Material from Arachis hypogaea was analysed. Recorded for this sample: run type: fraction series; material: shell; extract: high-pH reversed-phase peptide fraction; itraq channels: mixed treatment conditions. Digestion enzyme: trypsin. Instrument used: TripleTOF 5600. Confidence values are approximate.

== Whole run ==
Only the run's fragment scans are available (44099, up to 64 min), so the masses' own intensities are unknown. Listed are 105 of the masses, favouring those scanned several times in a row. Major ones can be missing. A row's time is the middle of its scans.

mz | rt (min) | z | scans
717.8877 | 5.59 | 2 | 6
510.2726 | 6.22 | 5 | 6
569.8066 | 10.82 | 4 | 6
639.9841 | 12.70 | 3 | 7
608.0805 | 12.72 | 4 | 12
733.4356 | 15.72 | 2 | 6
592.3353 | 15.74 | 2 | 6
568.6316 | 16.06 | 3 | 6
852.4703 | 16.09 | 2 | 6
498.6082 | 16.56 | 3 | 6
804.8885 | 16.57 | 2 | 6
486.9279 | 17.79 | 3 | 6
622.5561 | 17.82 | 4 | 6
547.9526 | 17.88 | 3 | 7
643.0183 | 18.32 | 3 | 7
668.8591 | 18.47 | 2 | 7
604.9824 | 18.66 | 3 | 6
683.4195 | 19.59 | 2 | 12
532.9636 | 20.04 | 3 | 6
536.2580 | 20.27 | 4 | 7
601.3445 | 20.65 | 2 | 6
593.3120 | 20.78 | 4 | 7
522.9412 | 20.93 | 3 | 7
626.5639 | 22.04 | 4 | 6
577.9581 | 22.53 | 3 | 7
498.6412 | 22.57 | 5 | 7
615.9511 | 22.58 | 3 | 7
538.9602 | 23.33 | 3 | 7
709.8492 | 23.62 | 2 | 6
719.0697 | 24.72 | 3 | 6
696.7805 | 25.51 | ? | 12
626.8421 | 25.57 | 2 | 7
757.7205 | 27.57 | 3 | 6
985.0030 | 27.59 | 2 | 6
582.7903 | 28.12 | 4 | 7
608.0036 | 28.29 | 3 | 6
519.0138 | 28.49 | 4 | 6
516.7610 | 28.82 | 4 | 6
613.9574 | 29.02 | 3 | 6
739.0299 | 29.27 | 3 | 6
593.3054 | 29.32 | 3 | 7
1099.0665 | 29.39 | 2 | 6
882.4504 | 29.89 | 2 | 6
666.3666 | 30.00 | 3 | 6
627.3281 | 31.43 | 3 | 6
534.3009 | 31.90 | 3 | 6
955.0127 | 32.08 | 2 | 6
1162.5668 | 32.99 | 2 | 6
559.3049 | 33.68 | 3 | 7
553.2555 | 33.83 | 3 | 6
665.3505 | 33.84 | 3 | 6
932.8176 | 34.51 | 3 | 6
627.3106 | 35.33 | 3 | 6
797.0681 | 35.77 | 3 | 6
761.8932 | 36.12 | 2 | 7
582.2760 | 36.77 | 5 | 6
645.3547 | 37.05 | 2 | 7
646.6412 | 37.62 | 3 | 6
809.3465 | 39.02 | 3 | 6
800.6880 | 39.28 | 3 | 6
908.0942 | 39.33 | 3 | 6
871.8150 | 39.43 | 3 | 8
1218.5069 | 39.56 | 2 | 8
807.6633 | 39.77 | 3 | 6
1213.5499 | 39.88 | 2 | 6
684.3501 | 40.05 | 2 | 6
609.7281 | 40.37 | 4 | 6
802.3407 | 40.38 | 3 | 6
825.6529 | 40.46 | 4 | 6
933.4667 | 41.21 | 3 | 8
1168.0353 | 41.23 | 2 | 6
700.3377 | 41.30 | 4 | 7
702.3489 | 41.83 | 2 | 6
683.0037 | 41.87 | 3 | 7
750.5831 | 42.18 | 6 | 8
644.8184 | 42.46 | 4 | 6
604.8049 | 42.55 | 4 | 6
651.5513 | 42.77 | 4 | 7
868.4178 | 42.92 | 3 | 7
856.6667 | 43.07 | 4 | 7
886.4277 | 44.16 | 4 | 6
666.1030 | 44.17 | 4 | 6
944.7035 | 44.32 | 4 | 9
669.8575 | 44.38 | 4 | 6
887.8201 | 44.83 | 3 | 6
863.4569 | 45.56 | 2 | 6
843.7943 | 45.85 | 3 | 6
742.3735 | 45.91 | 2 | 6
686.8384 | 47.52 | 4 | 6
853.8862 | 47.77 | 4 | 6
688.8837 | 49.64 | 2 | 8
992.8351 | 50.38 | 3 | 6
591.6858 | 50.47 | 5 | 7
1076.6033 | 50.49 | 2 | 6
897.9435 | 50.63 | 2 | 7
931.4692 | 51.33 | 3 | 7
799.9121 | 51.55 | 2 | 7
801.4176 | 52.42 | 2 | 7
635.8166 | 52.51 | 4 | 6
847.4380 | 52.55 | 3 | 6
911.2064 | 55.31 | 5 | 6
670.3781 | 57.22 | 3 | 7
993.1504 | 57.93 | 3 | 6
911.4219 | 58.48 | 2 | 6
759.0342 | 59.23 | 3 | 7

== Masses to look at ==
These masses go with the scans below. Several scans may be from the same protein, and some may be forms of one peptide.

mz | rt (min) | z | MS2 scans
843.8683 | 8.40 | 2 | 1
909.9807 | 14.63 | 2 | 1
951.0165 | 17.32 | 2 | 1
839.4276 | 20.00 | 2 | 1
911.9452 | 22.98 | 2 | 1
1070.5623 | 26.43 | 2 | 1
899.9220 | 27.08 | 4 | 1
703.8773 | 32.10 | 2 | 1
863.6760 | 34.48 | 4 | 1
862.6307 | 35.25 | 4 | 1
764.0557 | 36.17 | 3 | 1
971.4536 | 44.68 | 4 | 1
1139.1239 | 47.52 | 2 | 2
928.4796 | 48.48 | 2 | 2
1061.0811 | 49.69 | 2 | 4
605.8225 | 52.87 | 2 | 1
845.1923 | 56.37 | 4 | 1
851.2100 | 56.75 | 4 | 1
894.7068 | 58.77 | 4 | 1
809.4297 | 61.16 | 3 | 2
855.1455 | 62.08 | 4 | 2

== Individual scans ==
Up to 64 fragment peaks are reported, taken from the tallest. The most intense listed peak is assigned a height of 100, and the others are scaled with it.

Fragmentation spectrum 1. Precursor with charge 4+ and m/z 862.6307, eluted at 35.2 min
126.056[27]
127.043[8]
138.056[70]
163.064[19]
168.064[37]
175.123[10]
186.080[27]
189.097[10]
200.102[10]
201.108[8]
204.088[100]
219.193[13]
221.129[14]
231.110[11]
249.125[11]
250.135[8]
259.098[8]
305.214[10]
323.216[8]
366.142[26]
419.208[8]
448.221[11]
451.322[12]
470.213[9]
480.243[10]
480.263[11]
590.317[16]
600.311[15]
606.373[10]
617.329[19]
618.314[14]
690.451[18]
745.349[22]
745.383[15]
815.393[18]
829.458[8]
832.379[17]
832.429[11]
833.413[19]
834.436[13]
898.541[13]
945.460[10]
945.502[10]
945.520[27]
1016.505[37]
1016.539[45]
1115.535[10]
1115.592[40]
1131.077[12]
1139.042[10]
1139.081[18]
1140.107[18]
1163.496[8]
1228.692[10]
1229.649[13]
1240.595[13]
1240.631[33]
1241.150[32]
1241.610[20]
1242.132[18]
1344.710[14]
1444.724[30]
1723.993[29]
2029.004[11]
Labelled peaks: no ion series assigned
Match: no reliable match

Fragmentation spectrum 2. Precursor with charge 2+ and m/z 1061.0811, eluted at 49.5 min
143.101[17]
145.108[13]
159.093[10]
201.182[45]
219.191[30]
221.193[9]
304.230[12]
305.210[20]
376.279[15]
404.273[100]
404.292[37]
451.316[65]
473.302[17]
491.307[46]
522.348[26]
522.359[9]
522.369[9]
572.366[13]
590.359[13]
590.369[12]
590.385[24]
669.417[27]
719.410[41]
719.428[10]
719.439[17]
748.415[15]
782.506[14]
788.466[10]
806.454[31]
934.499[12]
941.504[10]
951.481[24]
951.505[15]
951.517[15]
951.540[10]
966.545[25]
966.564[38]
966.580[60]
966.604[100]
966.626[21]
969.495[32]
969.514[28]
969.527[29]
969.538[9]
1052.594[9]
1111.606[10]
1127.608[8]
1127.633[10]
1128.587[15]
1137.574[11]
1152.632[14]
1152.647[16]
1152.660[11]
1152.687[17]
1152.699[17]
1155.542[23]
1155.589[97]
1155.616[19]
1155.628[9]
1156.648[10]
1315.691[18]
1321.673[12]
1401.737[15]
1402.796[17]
Labelled peaks: y1 at 451.316; y2 at 522.359; y3 at 669.417; y4 at 782.506; y6 at 966.604; y7 at 1152.660; b1 at 404.273; b2 at 491.307; b3 at 590.385; b4 at 719.428; b5 at 806.454; b6 at 969.514; b7 at 1155.589; b2-H2O at 473.302; b3-H2O at 572.366; b6-H2O at 951.505; b7-H2O at 1137.574; b9-H2O at 1321.673; a1 at 376.279; p-NH3++ at 1052.594; immonium W at 159.093; cleaved tag at 305.210
Match: (itraq8)-VSVESYWPSLFAK(itraq8)
Conf.: near certain, 99%
Source protein: 60S acidic ribosomal protein (Ahy_A06g027731, A0A445CPM4)

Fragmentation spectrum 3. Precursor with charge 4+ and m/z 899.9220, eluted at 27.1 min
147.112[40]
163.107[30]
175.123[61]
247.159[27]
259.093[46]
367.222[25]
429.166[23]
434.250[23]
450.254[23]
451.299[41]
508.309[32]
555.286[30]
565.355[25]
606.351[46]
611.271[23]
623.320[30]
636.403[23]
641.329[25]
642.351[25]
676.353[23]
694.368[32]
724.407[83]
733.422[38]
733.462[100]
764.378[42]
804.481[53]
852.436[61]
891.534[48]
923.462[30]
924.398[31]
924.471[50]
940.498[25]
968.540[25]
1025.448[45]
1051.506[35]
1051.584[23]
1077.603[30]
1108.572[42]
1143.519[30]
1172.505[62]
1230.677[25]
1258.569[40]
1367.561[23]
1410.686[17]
Labelled peaks: y3 at 565.355; y4 at 636.403; y5 at 733.462; y5++ at 367.222; y6 at 804.481; y7 at 891.534; b4 at 623.320; b5 at 694.368; b7 at 852.436; b8 at 923.462; b10 at 1108.572; b13 at 1410.686; b5-H2O at 676.353; a3 at 508.309
Match: (itraq8)-SSGSASAAQGSSQTGDAGLAFFSGSNASAPAGGK(itraq8)
Conf.: very likely, 90%
Source protein: Uncharacterized protein (Ahy_B05g078863, A0A444Z8A9)

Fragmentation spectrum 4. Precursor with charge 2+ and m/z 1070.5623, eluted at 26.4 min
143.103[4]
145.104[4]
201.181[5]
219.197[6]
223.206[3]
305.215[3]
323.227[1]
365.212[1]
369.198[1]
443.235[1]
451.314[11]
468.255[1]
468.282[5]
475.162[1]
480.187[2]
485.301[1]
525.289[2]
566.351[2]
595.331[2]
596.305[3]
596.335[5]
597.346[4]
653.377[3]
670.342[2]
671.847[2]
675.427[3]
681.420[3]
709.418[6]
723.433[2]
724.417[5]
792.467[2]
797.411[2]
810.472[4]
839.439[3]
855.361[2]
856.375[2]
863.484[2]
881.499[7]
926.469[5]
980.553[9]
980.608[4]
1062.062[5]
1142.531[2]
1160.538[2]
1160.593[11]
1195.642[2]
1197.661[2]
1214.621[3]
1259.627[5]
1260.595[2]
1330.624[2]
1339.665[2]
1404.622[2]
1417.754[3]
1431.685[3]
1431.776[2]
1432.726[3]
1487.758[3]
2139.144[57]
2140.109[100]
Labelled peaks: y1 at 451.314; y2 at 566.351; y3 at 653.377; y4 at 724.417; y5 at 839.439; y6 at 926.469; y8 at 1160.593; y9 at 1259.627; b1 at 468.282; b2 at 596.335; b3 at 709.418; b4 at 810.472; b5 at 881.499; b6 at 980.553; b11 at 1487.758; b4-H2O at 792.467; b5-H2O at 863.484; b8-NH3 at 1197.661; a3 at 681.420; p-NH3++ at 1062.062
Match: (itraq8)-YQITAVSFSDASDK(itraq8)
Conf.: near certain, 99%
Source protein: Uncharacterized protein (Ahy_A06g029105, A0A445CSB3)

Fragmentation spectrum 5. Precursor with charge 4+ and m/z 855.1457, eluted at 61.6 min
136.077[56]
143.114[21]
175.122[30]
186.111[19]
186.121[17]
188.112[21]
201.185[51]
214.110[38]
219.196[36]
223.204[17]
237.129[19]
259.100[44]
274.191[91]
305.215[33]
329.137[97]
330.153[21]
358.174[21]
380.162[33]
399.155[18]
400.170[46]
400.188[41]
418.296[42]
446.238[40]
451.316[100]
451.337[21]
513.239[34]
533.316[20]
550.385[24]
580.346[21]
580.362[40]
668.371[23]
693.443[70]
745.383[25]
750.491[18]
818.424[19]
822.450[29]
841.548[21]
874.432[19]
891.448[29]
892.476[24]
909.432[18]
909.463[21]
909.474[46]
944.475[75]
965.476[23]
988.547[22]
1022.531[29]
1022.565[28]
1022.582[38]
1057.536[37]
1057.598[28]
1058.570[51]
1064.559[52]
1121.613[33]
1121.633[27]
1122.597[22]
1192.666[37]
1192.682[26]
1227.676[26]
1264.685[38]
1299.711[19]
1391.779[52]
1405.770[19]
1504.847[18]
Labelled peaks: no ion series assigned
Match: no confident match
A peptide near this m/z would explain some peaks: (itraq8)-STLTDSLVAAAGIIAQEVAGDVR, 3+, precursor 854.45. Ions: y4 at 446.238; y7 at 745.383; b5 at 822.450; y9 at 944.475; b7 at 1022.565; b8 at 1121.633; b9 at 1192.666; y12 at 1227.676; b13 at 1504.847

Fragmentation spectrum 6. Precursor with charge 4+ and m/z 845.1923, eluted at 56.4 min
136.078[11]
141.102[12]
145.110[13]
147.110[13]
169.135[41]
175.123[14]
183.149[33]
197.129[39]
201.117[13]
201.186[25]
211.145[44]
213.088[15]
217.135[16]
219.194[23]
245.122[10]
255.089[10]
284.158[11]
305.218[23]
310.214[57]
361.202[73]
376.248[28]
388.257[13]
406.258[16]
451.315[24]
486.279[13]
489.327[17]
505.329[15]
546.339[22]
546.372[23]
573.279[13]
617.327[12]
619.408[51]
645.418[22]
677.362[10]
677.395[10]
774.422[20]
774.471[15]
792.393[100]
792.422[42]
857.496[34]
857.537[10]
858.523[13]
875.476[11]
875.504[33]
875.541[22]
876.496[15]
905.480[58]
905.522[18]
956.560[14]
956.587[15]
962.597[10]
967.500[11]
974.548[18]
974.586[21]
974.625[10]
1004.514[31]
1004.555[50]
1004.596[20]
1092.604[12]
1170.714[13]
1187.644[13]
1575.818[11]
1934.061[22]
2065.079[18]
Labelled peaks: y2 at 361.202; y4 at 573.279; y6 at 1092.604; y13 at 1934.061; y14 at 2065.079; y17++ at 1187.644; b1 at 406.258; b2 at 505.329; b5 at 792.393; b6 at 905.480; b7 at 1004.555; int(IVP) at 310.214
Match: (itraq8)-TVGDDIVPLVMPFIQENISK(itraq8)PDWR
Conf.: very likely, 90%
Source protein: Importin N-terminal domain-containing protein (Ahy_B03g064605, A0A444ZZX6)

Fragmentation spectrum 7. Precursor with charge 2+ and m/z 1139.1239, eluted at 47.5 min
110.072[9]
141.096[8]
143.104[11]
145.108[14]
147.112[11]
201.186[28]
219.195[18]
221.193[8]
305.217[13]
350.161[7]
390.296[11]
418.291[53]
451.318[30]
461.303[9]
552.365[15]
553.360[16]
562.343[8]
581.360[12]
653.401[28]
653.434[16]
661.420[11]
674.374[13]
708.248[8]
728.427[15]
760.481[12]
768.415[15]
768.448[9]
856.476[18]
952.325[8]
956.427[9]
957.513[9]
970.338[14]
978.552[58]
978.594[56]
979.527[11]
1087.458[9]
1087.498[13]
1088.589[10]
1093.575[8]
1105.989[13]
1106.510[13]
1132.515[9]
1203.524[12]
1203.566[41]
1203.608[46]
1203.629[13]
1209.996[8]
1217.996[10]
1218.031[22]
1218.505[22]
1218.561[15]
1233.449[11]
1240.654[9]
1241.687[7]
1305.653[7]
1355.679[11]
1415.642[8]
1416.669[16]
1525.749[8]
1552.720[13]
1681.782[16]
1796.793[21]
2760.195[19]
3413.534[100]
Labelled peaks: y10 at 1088.589; b2 at 461.303; b3 at 562.343; b4 at 661.420; b5 at 760.481
Match: (itraq8)-GVTVVVDNTFAPMVLSPAR
Conf.: very likely, 90%
Source protein: Methionine gamma-lyase (Ahy_B09g097316, A0A444XPF7)

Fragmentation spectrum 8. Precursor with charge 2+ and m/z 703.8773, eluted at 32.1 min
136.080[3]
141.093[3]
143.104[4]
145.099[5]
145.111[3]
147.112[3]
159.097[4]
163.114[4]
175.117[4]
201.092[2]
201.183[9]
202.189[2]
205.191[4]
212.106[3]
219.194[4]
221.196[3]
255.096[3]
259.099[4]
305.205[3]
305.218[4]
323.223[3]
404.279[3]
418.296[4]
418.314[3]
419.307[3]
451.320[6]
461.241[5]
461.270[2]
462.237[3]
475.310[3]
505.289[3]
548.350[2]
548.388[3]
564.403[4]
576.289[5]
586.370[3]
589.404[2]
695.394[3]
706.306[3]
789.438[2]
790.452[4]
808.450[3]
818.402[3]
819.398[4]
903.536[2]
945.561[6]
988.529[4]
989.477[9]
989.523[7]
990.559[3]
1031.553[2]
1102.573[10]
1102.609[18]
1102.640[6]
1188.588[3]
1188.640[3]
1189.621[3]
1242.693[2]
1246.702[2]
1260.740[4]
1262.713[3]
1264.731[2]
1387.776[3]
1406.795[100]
Labelled peaks: y1 at 175.117; y4 at 462.237; y6 at 706.306; y7 at 819.398; y9 at 989.477; b1 at 418.296; b2 at 475.310; b6 at 945.561; p-NH3++ at 695.394
Match: (itraq8)-LGIIEDATN(deam)R
Conf.: toss-up, 50%
Source protein: Endoplasmin homolog (Ahy_A07g034704, A0A445CCH7), if the peptide is right

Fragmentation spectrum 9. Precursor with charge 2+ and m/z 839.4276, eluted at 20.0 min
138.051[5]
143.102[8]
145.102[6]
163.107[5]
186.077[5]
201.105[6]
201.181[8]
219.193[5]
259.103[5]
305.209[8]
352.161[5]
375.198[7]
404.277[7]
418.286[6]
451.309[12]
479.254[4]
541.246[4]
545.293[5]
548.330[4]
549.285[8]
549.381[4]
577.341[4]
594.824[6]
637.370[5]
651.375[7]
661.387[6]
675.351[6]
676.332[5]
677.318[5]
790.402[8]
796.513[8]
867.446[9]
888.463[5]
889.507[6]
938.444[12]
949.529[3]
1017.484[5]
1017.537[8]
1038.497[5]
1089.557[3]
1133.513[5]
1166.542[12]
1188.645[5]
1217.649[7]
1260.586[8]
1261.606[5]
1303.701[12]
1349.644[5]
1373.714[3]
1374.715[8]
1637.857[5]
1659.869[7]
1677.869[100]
Labelled peaks: y3 at 375.198; y6 at 676.332; y8 at 888.463; y9 at 1017.537; y11 at 1260.586; b3 at 661.387; b5 at 889.507; b9 at 1303.701; b10 at 1374.715; cleaved tag at 305.209
Match: (itraq8)-IQDEVIVSDAER
Conf.: near certain, 99%
Source protein: Nucleoporin Nup54 alpha-helical domain-containing protein (Ahy_A03g010176, A0A445DLE3)

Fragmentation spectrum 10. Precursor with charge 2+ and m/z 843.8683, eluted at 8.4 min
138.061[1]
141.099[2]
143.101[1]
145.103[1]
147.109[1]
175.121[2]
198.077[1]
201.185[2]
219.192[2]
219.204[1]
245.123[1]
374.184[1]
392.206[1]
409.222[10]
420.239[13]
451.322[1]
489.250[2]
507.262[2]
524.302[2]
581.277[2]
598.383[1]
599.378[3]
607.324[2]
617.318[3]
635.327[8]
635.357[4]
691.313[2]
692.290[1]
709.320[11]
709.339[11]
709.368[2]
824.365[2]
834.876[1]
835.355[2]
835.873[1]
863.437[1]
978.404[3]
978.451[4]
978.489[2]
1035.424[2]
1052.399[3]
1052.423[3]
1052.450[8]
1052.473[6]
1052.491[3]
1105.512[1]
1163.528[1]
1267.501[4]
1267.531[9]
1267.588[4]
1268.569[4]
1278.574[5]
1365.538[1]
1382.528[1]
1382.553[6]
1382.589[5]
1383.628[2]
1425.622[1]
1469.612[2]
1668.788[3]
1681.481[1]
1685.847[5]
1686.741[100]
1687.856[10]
Labelled peaks: y1 at 175.121; y3 at 409.222; y5 at 581.277; y6 at 709.320; y7 at 824.365; y9 at 1052.450; y11 at 1267.531; b1 at 420.239; b2 at 507.262; b3 at 635.327; b5 at 863.437; b6 at 978.451; b8 at 1163.528; b9 at 1278.574; b10 at 1425.622; y2-NH3 at 245.123; y6-H2O at 691.313; y6-NH3 at 692.290; y9-NH3 at 1035.424; b3-H2O at 617.318; a3 at 607.324; p-H2O++ at 834.876
Match: (itraq8)-DSQPMDQGDFSR
Conf.: near certain, 99%
Source protein: Putative dolichyl-diphosphooligosaccharide--protein glycosyltransferase subunit 3B (Ahy_B09g100069, A0A444XVL2)

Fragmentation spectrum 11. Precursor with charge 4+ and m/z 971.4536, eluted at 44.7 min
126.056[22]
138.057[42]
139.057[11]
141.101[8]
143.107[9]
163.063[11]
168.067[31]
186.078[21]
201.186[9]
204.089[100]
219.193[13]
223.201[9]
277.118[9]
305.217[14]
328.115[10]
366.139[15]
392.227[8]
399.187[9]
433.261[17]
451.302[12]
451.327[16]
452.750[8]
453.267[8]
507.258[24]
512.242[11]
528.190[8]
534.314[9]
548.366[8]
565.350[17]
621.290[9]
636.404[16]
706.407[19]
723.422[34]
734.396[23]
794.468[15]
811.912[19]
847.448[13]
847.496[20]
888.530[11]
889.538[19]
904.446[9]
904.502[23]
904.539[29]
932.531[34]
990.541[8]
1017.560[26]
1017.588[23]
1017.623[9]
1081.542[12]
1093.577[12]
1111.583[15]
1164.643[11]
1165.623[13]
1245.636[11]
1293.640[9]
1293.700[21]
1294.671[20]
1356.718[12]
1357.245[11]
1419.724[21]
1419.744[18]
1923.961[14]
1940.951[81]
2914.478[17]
Labelled peaks: y1 at 451.327; y7 at 1093.577; y10 at 1419.744; b5 at 847.448
Match: (itraq8)-STPQEIEGAVEQGETVSDVSDVQVEPETADK(itraq8) picked at isotope +1
Conf.: long shot, 30%
Close rivals: (itraq8)-STPQEIEGAVEQGETVSDVSDVQ(deam)VEPETADK(itraq8) [long shot, 10%]
Deamidation and a 13C precursor both add about 1 Da.
Source protein: Elongation factor Ts, mitochondrial (EFTS, A0A444YZQ9), if the peptide is right

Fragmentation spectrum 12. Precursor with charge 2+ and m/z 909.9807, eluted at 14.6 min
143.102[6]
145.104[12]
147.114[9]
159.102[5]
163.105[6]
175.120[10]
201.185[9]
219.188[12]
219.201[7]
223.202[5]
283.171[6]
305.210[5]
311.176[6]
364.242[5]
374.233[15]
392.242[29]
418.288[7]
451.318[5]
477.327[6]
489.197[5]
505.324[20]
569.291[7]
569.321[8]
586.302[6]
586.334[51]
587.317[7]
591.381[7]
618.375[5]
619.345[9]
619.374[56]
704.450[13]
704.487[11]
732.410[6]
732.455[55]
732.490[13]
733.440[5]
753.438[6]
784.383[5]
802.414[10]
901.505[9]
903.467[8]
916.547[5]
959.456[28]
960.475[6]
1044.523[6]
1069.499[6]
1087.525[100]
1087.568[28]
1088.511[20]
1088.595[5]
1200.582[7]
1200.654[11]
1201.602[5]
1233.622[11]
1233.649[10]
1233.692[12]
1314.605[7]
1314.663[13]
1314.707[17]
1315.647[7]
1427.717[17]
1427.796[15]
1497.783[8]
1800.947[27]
Labelled peaks: y1 at 175.120; y6 at 586.334; y8 at 802.414; y9 at 903.467; y11 at 1087.525; y13 at 1314.663; b1 at 392.242; b2 at 505.324; b3 at 619.374; b4 at 732.455; b6 at 916.547; b9 at 1233.649; y8-H2O at 784.383; b12-NH3 at 1427.717; a2 at 477.327; a3 at 591.381
Match: (itraq8)-SLNIPSTSEPGGVTR
Conf.: near certain, 99%
Source protein: Anthranilate phosphoribosyltransferase (Ahy_B03g062816, A0A444ZVD6)

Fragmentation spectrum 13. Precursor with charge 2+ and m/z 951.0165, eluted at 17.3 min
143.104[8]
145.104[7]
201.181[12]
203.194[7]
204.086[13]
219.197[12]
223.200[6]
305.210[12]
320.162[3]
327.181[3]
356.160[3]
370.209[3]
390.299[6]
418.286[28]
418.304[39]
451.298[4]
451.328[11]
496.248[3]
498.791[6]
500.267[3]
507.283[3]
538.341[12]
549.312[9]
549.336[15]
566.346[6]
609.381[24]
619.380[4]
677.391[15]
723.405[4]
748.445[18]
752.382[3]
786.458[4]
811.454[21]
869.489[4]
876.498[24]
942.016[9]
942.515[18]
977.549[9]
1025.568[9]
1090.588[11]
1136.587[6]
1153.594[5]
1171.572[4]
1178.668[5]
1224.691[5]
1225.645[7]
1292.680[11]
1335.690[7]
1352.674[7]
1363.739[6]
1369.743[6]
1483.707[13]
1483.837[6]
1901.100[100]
Labelled peaks: y1 at 451.328; y2 at 538.341; y3 at 609.381; y5 at 811.454; y7 at 1025.568; y9 at 1224.691; b1 at 418.304; b2 at 549.336; b3 at 677.391; b4 at 748.445; b5 at 876.498; b6 at 977.549; b9 at 1292.680; b10 at 1363.739; y10-NH3 at 1335.690; a1 at 390.299; p-H2O++ at 942.016; p-NH3++ at 942.515
Match: (itraq8)-IMQAQTLSDASK(itraq8)
Conf.: near certain, 99%
Source protein: Endoplasmin homolog (Ahy_A07g034704, A0A445CCH7)

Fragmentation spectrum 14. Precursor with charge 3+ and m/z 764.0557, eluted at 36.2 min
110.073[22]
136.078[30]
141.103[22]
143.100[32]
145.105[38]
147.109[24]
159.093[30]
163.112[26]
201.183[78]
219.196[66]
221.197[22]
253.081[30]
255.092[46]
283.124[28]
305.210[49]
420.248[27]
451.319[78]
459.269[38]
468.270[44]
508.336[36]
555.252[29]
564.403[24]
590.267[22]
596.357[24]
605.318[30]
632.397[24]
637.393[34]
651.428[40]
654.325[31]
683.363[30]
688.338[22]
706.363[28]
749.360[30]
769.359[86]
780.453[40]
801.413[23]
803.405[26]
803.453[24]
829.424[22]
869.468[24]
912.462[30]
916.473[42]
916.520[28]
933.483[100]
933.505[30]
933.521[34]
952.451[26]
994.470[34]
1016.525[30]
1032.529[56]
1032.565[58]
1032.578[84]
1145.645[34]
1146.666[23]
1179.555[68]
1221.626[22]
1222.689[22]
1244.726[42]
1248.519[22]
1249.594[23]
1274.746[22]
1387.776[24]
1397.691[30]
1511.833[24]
Labelled peaks: y1 at 451.319; y2 at 564.403; y3 at 651.428; b4 at 769.359; b6 at 994.470; b8 at 1179.555; b10 at 1397.691; cleaved tag at 305.210
Match: (itraq8)-SFDDPQNAAFLESIK(itraq8)
Conf.: near certain, 99%
Source protein: UBX domain-containing protein (Ahy_B07g088292, A0A444YE37)

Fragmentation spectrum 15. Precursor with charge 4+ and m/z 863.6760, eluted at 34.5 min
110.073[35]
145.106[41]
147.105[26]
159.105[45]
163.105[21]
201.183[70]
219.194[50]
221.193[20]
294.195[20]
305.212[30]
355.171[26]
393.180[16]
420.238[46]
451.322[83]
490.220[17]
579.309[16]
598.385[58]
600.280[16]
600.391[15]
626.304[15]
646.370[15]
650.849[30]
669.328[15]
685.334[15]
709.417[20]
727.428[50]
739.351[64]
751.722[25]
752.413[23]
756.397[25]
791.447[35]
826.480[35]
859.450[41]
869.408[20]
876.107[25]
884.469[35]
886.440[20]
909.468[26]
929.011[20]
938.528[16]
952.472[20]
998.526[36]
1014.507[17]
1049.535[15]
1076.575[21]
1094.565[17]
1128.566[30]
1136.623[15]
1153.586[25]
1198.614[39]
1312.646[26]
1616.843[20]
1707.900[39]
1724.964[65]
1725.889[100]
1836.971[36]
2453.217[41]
Labelled peaks: y1 at 451.322; y2 at 598.385; y3 at 727.428; y4 at 826.480; y6 at 998.526; y8 at 1198.614; y9 at 1312.646; y15+++ at 685.334; b1 at 420.238; b4 at 739.351; b6++ at 650.849; b9++ at 791.447; b10++ at 884.469; b14+++ at 751.722; b16 at 2453.217; y3-H2O at 709.417; b11-H2O at 1836.971; b15-H2O++ at 1153.586; p++ at 1725.889; immonium H at 110.073; cleaved tag at 305.212
Match: (itraq8)-DFGDEK(itraq8)PLAWSHFNAEGDVEFK(itraq8) picked at isotope +1
Conf.: likely, 75%
Close rivals: (itraq8)-DFGDEK(itraq8)PLAWSHFN(deam)AEGDVEFK(itraq8) [long shot, 20%]
Deamidation and a 13C precursor both add about 1 Da.
Source protein: Endoplasmin homolog (Ahy_A07g034704, A0A445CCH7)

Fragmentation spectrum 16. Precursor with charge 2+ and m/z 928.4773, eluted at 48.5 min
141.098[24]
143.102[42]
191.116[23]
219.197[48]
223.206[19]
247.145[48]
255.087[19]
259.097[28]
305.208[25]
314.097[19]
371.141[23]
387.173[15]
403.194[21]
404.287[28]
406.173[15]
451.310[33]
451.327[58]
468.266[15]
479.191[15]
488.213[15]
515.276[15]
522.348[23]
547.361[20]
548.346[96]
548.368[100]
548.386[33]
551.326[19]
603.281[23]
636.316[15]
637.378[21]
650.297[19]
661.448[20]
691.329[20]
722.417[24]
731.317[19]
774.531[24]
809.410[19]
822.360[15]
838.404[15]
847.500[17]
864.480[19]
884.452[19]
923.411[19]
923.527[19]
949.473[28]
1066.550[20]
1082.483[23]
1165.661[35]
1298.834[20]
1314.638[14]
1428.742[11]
Labelled peaks: y1 at 451.310; y2 at 548.368; y3 at 661.448; y4 at 774.531; y7 at 1165.661; b2 at 247.145; b6 at 691.329; b7 at 838.404; b9 at 1082.483
Match: VFISDEFDELLPK(itraq8)
Conf.: near certain, 99%
Source protein: Endoplasmin homolog (Ahy_A07g034704, A0A445CCH7)

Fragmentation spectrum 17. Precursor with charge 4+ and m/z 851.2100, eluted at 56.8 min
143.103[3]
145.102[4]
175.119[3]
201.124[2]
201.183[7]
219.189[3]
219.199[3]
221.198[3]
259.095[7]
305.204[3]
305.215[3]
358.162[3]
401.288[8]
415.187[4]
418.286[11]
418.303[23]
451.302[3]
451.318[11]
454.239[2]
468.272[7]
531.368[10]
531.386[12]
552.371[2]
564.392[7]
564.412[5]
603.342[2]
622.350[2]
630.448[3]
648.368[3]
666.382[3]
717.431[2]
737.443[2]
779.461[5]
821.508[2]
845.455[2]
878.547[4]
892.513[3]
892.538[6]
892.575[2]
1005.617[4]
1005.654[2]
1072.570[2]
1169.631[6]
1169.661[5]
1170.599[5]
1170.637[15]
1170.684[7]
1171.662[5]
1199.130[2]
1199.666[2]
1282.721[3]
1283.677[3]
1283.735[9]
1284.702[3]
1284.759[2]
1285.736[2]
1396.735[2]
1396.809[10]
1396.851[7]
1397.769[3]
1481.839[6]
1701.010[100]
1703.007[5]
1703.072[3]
Labelled peaks: y1 at 451.318; y2 at 564.412; y6 at 878.547; y20++ at 1199.130; b1 at 468.272; b3 at 666.382; b4 at 779.461; b5 at 892.538; b6 at 1005.617; b3-H2O at 648.368; b8-NH3 at 1199.666
Match: (itraq8)-YPTILLPNQSDDLSHLALDIGGSLIK(itraq8)
Conf.: very likely, 90%
Source protein: Pantothenate kinase 2 (Ahy_B10g105304, A0A444X7N7)

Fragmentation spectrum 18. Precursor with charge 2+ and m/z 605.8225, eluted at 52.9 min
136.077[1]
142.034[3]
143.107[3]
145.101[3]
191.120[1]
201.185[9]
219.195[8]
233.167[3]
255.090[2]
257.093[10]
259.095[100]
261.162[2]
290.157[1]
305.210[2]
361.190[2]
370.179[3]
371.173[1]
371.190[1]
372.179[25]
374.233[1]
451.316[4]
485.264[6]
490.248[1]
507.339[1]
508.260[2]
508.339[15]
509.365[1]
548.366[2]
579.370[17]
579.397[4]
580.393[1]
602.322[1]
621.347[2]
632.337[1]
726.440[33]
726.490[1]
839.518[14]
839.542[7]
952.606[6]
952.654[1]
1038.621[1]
Labelled peaks: y3 at 361.190; y6 at 632.337
Match: (itraq8)-WSSALEGR picked at isotope +1
Conf.: toss-up, 45%
Source protein: alpha-amylase (Ahy_B03g062616, A0A444ZUQ8), if the peptide is right

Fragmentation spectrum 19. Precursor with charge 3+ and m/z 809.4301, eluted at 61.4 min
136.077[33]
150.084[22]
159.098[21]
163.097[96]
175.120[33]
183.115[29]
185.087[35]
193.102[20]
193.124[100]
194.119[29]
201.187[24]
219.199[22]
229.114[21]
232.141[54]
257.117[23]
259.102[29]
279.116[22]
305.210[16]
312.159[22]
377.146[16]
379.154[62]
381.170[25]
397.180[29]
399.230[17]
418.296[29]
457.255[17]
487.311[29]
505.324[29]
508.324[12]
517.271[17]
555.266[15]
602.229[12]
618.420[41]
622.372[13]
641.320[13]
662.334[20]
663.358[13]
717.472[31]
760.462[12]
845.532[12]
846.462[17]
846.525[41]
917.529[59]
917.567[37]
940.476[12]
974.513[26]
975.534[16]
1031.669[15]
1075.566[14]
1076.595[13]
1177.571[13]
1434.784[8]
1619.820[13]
Labelled peaks: y1 at 175.120; y2 at 232.141; y6 at 662.334; y9 at 974.513; y10 at 1075.566; b1 at 418.296; b2 at 505.324; b3 at 618.420; b4 at 717.472; b5 at 846.525; b6 at 917.567; b2-H2O at 487.311; immonium Y at 136.077; cleaved tag at 305.210
Match: (itraq8)-ISLVEALTGYTAQLTTLDGR
Conf.: near certain, 99%
Source protein: J domain-containing protein (Ahy_A02g006731, A0A445EB96)

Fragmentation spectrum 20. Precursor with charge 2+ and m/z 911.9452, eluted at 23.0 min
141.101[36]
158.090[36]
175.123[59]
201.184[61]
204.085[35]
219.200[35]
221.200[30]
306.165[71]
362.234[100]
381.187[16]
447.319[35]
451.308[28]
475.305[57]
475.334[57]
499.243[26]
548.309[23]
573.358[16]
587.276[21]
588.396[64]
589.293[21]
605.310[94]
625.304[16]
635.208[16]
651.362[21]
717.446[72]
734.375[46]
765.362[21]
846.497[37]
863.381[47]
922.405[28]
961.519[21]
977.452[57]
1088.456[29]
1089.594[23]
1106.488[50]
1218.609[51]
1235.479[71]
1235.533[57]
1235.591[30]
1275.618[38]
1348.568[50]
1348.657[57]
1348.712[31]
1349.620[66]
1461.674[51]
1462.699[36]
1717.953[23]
Labelled peaks: y2 at 306.165; y5 at 605.310; y7 at 863.381; y8 at 977.452; y9 at 1106.488; y10 at 1235.533; y12 at 1461.674; b1 at 362.234; b3 at 588.396; b4 at 717.446; b5 at 846.497; b7 at 1089.594; b8 at 1218.609; b9 at 1275.618; y1-NH3 at 158.090; y9-H2O at 1088.456; a2 at 447.319
Match: (itraq8)-GIIEENEEGLEMR
Conf.: near certain, 99%
Source protein: Glycosyltransferase (Ahy_A02g009525, A0A445EH98)

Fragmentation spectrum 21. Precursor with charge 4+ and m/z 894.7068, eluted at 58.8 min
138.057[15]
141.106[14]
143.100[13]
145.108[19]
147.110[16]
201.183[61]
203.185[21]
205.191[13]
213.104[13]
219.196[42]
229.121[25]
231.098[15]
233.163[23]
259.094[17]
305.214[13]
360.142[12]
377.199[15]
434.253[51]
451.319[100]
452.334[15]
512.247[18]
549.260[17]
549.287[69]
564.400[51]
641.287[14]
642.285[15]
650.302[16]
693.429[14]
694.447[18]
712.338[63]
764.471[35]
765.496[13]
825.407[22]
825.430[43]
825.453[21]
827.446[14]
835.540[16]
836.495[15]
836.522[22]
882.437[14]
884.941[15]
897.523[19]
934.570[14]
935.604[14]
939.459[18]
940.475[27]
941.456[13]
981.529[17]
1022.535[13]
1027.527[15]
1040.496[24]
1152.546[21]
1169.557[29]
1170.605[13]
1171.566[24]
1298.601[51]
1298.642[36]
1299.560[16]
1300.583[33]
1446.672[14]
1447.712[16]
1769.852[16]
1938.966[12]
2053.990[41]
Labelled peaks: y1 at 451.319; y2 at 564.400; y5 at 897.523; b5 at 882.437; b6 at 981.529; b11++ at 827.446; b12++ at 884.941; b14 at 1938.966; b15 at 2053.990; b15++ at 1027.527; y3-NH3 at 694.447; cleaved tag at 305.214
Match: (itraq8)-DLSDFVFFHQLDVADPASVASLADFIK(itraq8)
Conf.: very likely, 90%
Source protein: (+)-neomenthol dehydrogenase (Ahy_A02g009450, A0A445EH16)

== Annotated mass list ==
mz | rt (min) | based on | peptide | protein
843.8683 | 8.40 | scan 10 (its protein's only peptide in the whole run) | (itraq8)-DSQPMDQGDFSR | Putative dolichyl-diphosphooligosaccharide--protein glycosyltransferase subunit 3B (A0A444XVL2) (rests on one peptide)
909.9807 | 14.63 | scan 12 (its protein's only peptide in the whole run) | (itraq8)-SLNIPSTSEPGGVTR | Anthranilate phosphoribosyltransferase (A0A444ZVD6) (rests on one peptide)
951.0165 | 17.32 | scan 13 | (itraq8)-IMQAQTLSDASK(itraq8) | Endoplasmin homolog (A0A445CCH7)
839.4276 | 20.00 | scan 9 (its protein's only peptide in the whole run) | (itraq8)-IQDEVIVSDAER | Nucleoporin Nup54 alpha-helical domain-containing protein (A0A445DLE3) (rests on one peptide)
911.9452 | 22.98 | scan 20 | (itraq8)-GIIEENEEGLEMR | Glycosyltransferase (A0A445EH98)
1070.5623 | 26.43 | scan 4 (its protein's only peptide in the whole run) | (itraq8)-YQITAVSFSDASDK(itraq8) | Uncharacterized protein (A0A445CSB3) (rests on one peptide)
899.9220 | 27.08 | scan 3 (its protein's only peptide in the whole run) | (itraq8)-SSGSASAAQGSSQTGDAGLAFFSGSNASAPAGGK(itraq8) | Uncharacterized protein (A0A444Z8A9) (rests on one peptide)
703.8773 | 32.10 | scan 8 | (itraq8)-LGIIEDATN(deam)R (uncertain) | Endoplasmin homolog (A0A445CCH7), if the peptide is right
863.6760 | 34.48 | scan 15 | (itraq8)-DFGDEK(itraq8)PLAWSHFNAEGDVEFK(itraq8) picked at isotope +1 (uncertain) | Endoplasmin homolog (A0A445CCH7)
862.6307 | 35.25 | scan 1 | not assigned | -
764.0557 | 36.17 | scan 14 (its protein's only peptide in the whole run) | (itraq8)-SFDDPQNAAFLESIK(itraq8) | UBX domain-containing protein (A0A444YE37) (rests on one peptide)
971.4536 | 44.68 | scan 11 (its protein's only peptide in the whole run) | (itraq8)-STPQEIEGAVEQGETVSDVSDVQVEPETADK(itraq8) picked at isotope +1 (only a guess) | EFTS, if the peptide is right (rests on one peptide)
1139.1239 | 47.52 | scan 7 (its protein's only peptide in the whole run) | (itraq8)-GVTVVVDNTFAPMVLSPAR | Methionine gamma-lyase (A0A444XPF7) (rests on one peptide)
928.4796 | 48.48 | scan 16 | VFISDEFDELLPK(itraq8) | Endoplasmin homolog (A0A445CCH7)
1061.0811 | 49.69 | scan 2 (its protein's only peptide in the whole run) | (itraq8)-VSVESYWPSLFAK(itraq8) | 60S acidic ribosomal protein (A0A445CPM4) (rests on one peptide)
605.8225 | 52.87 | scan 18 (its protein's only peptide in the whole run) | (itraq8)-WSSALEGR picked at isotope +1 (only a guess) | alpha-amylase (A0A444ZUQ8), if the peptide is right (rests on one peptide)
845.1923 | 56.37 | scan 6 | (itraq8)-TVGDDIVPLVMPFIQENISK(itraq8)PDWR | Importin N-terminal domain-containing protein (A0A444ZZX6)
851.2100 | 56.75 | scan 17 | (itraq8)-YPTILLPNQSDDLSHLALDIGGSLIK(itraq8) | Pantothenate kinase 2 (A0A444X7N7)
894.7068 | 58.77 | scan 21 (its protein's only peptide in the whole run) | (itraq8)-DLSDFVFFHQLDVADPASVASLADFIK(itraq8) | (+)-neomenthol dehydrogenase (A0A445EH16) (rests on one peptide)
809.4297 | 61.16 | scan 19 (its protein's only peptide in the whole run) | (itraq8)-ISLVEALTGYTAQLTTLDGR | J domain-containing protein (A0A445EB96) (rests on one peptide)
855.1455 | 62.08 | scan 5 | not assigned | -

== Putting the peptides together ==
- Scans 13, 15 and 16: 3 peptides of Endoplasmin homolog (Ahy_A07g034704, A0A445CCH7). These scans cover residues 369-390, 422-434 and 685-696 of its 805 residues. Scan 8 may belong here too.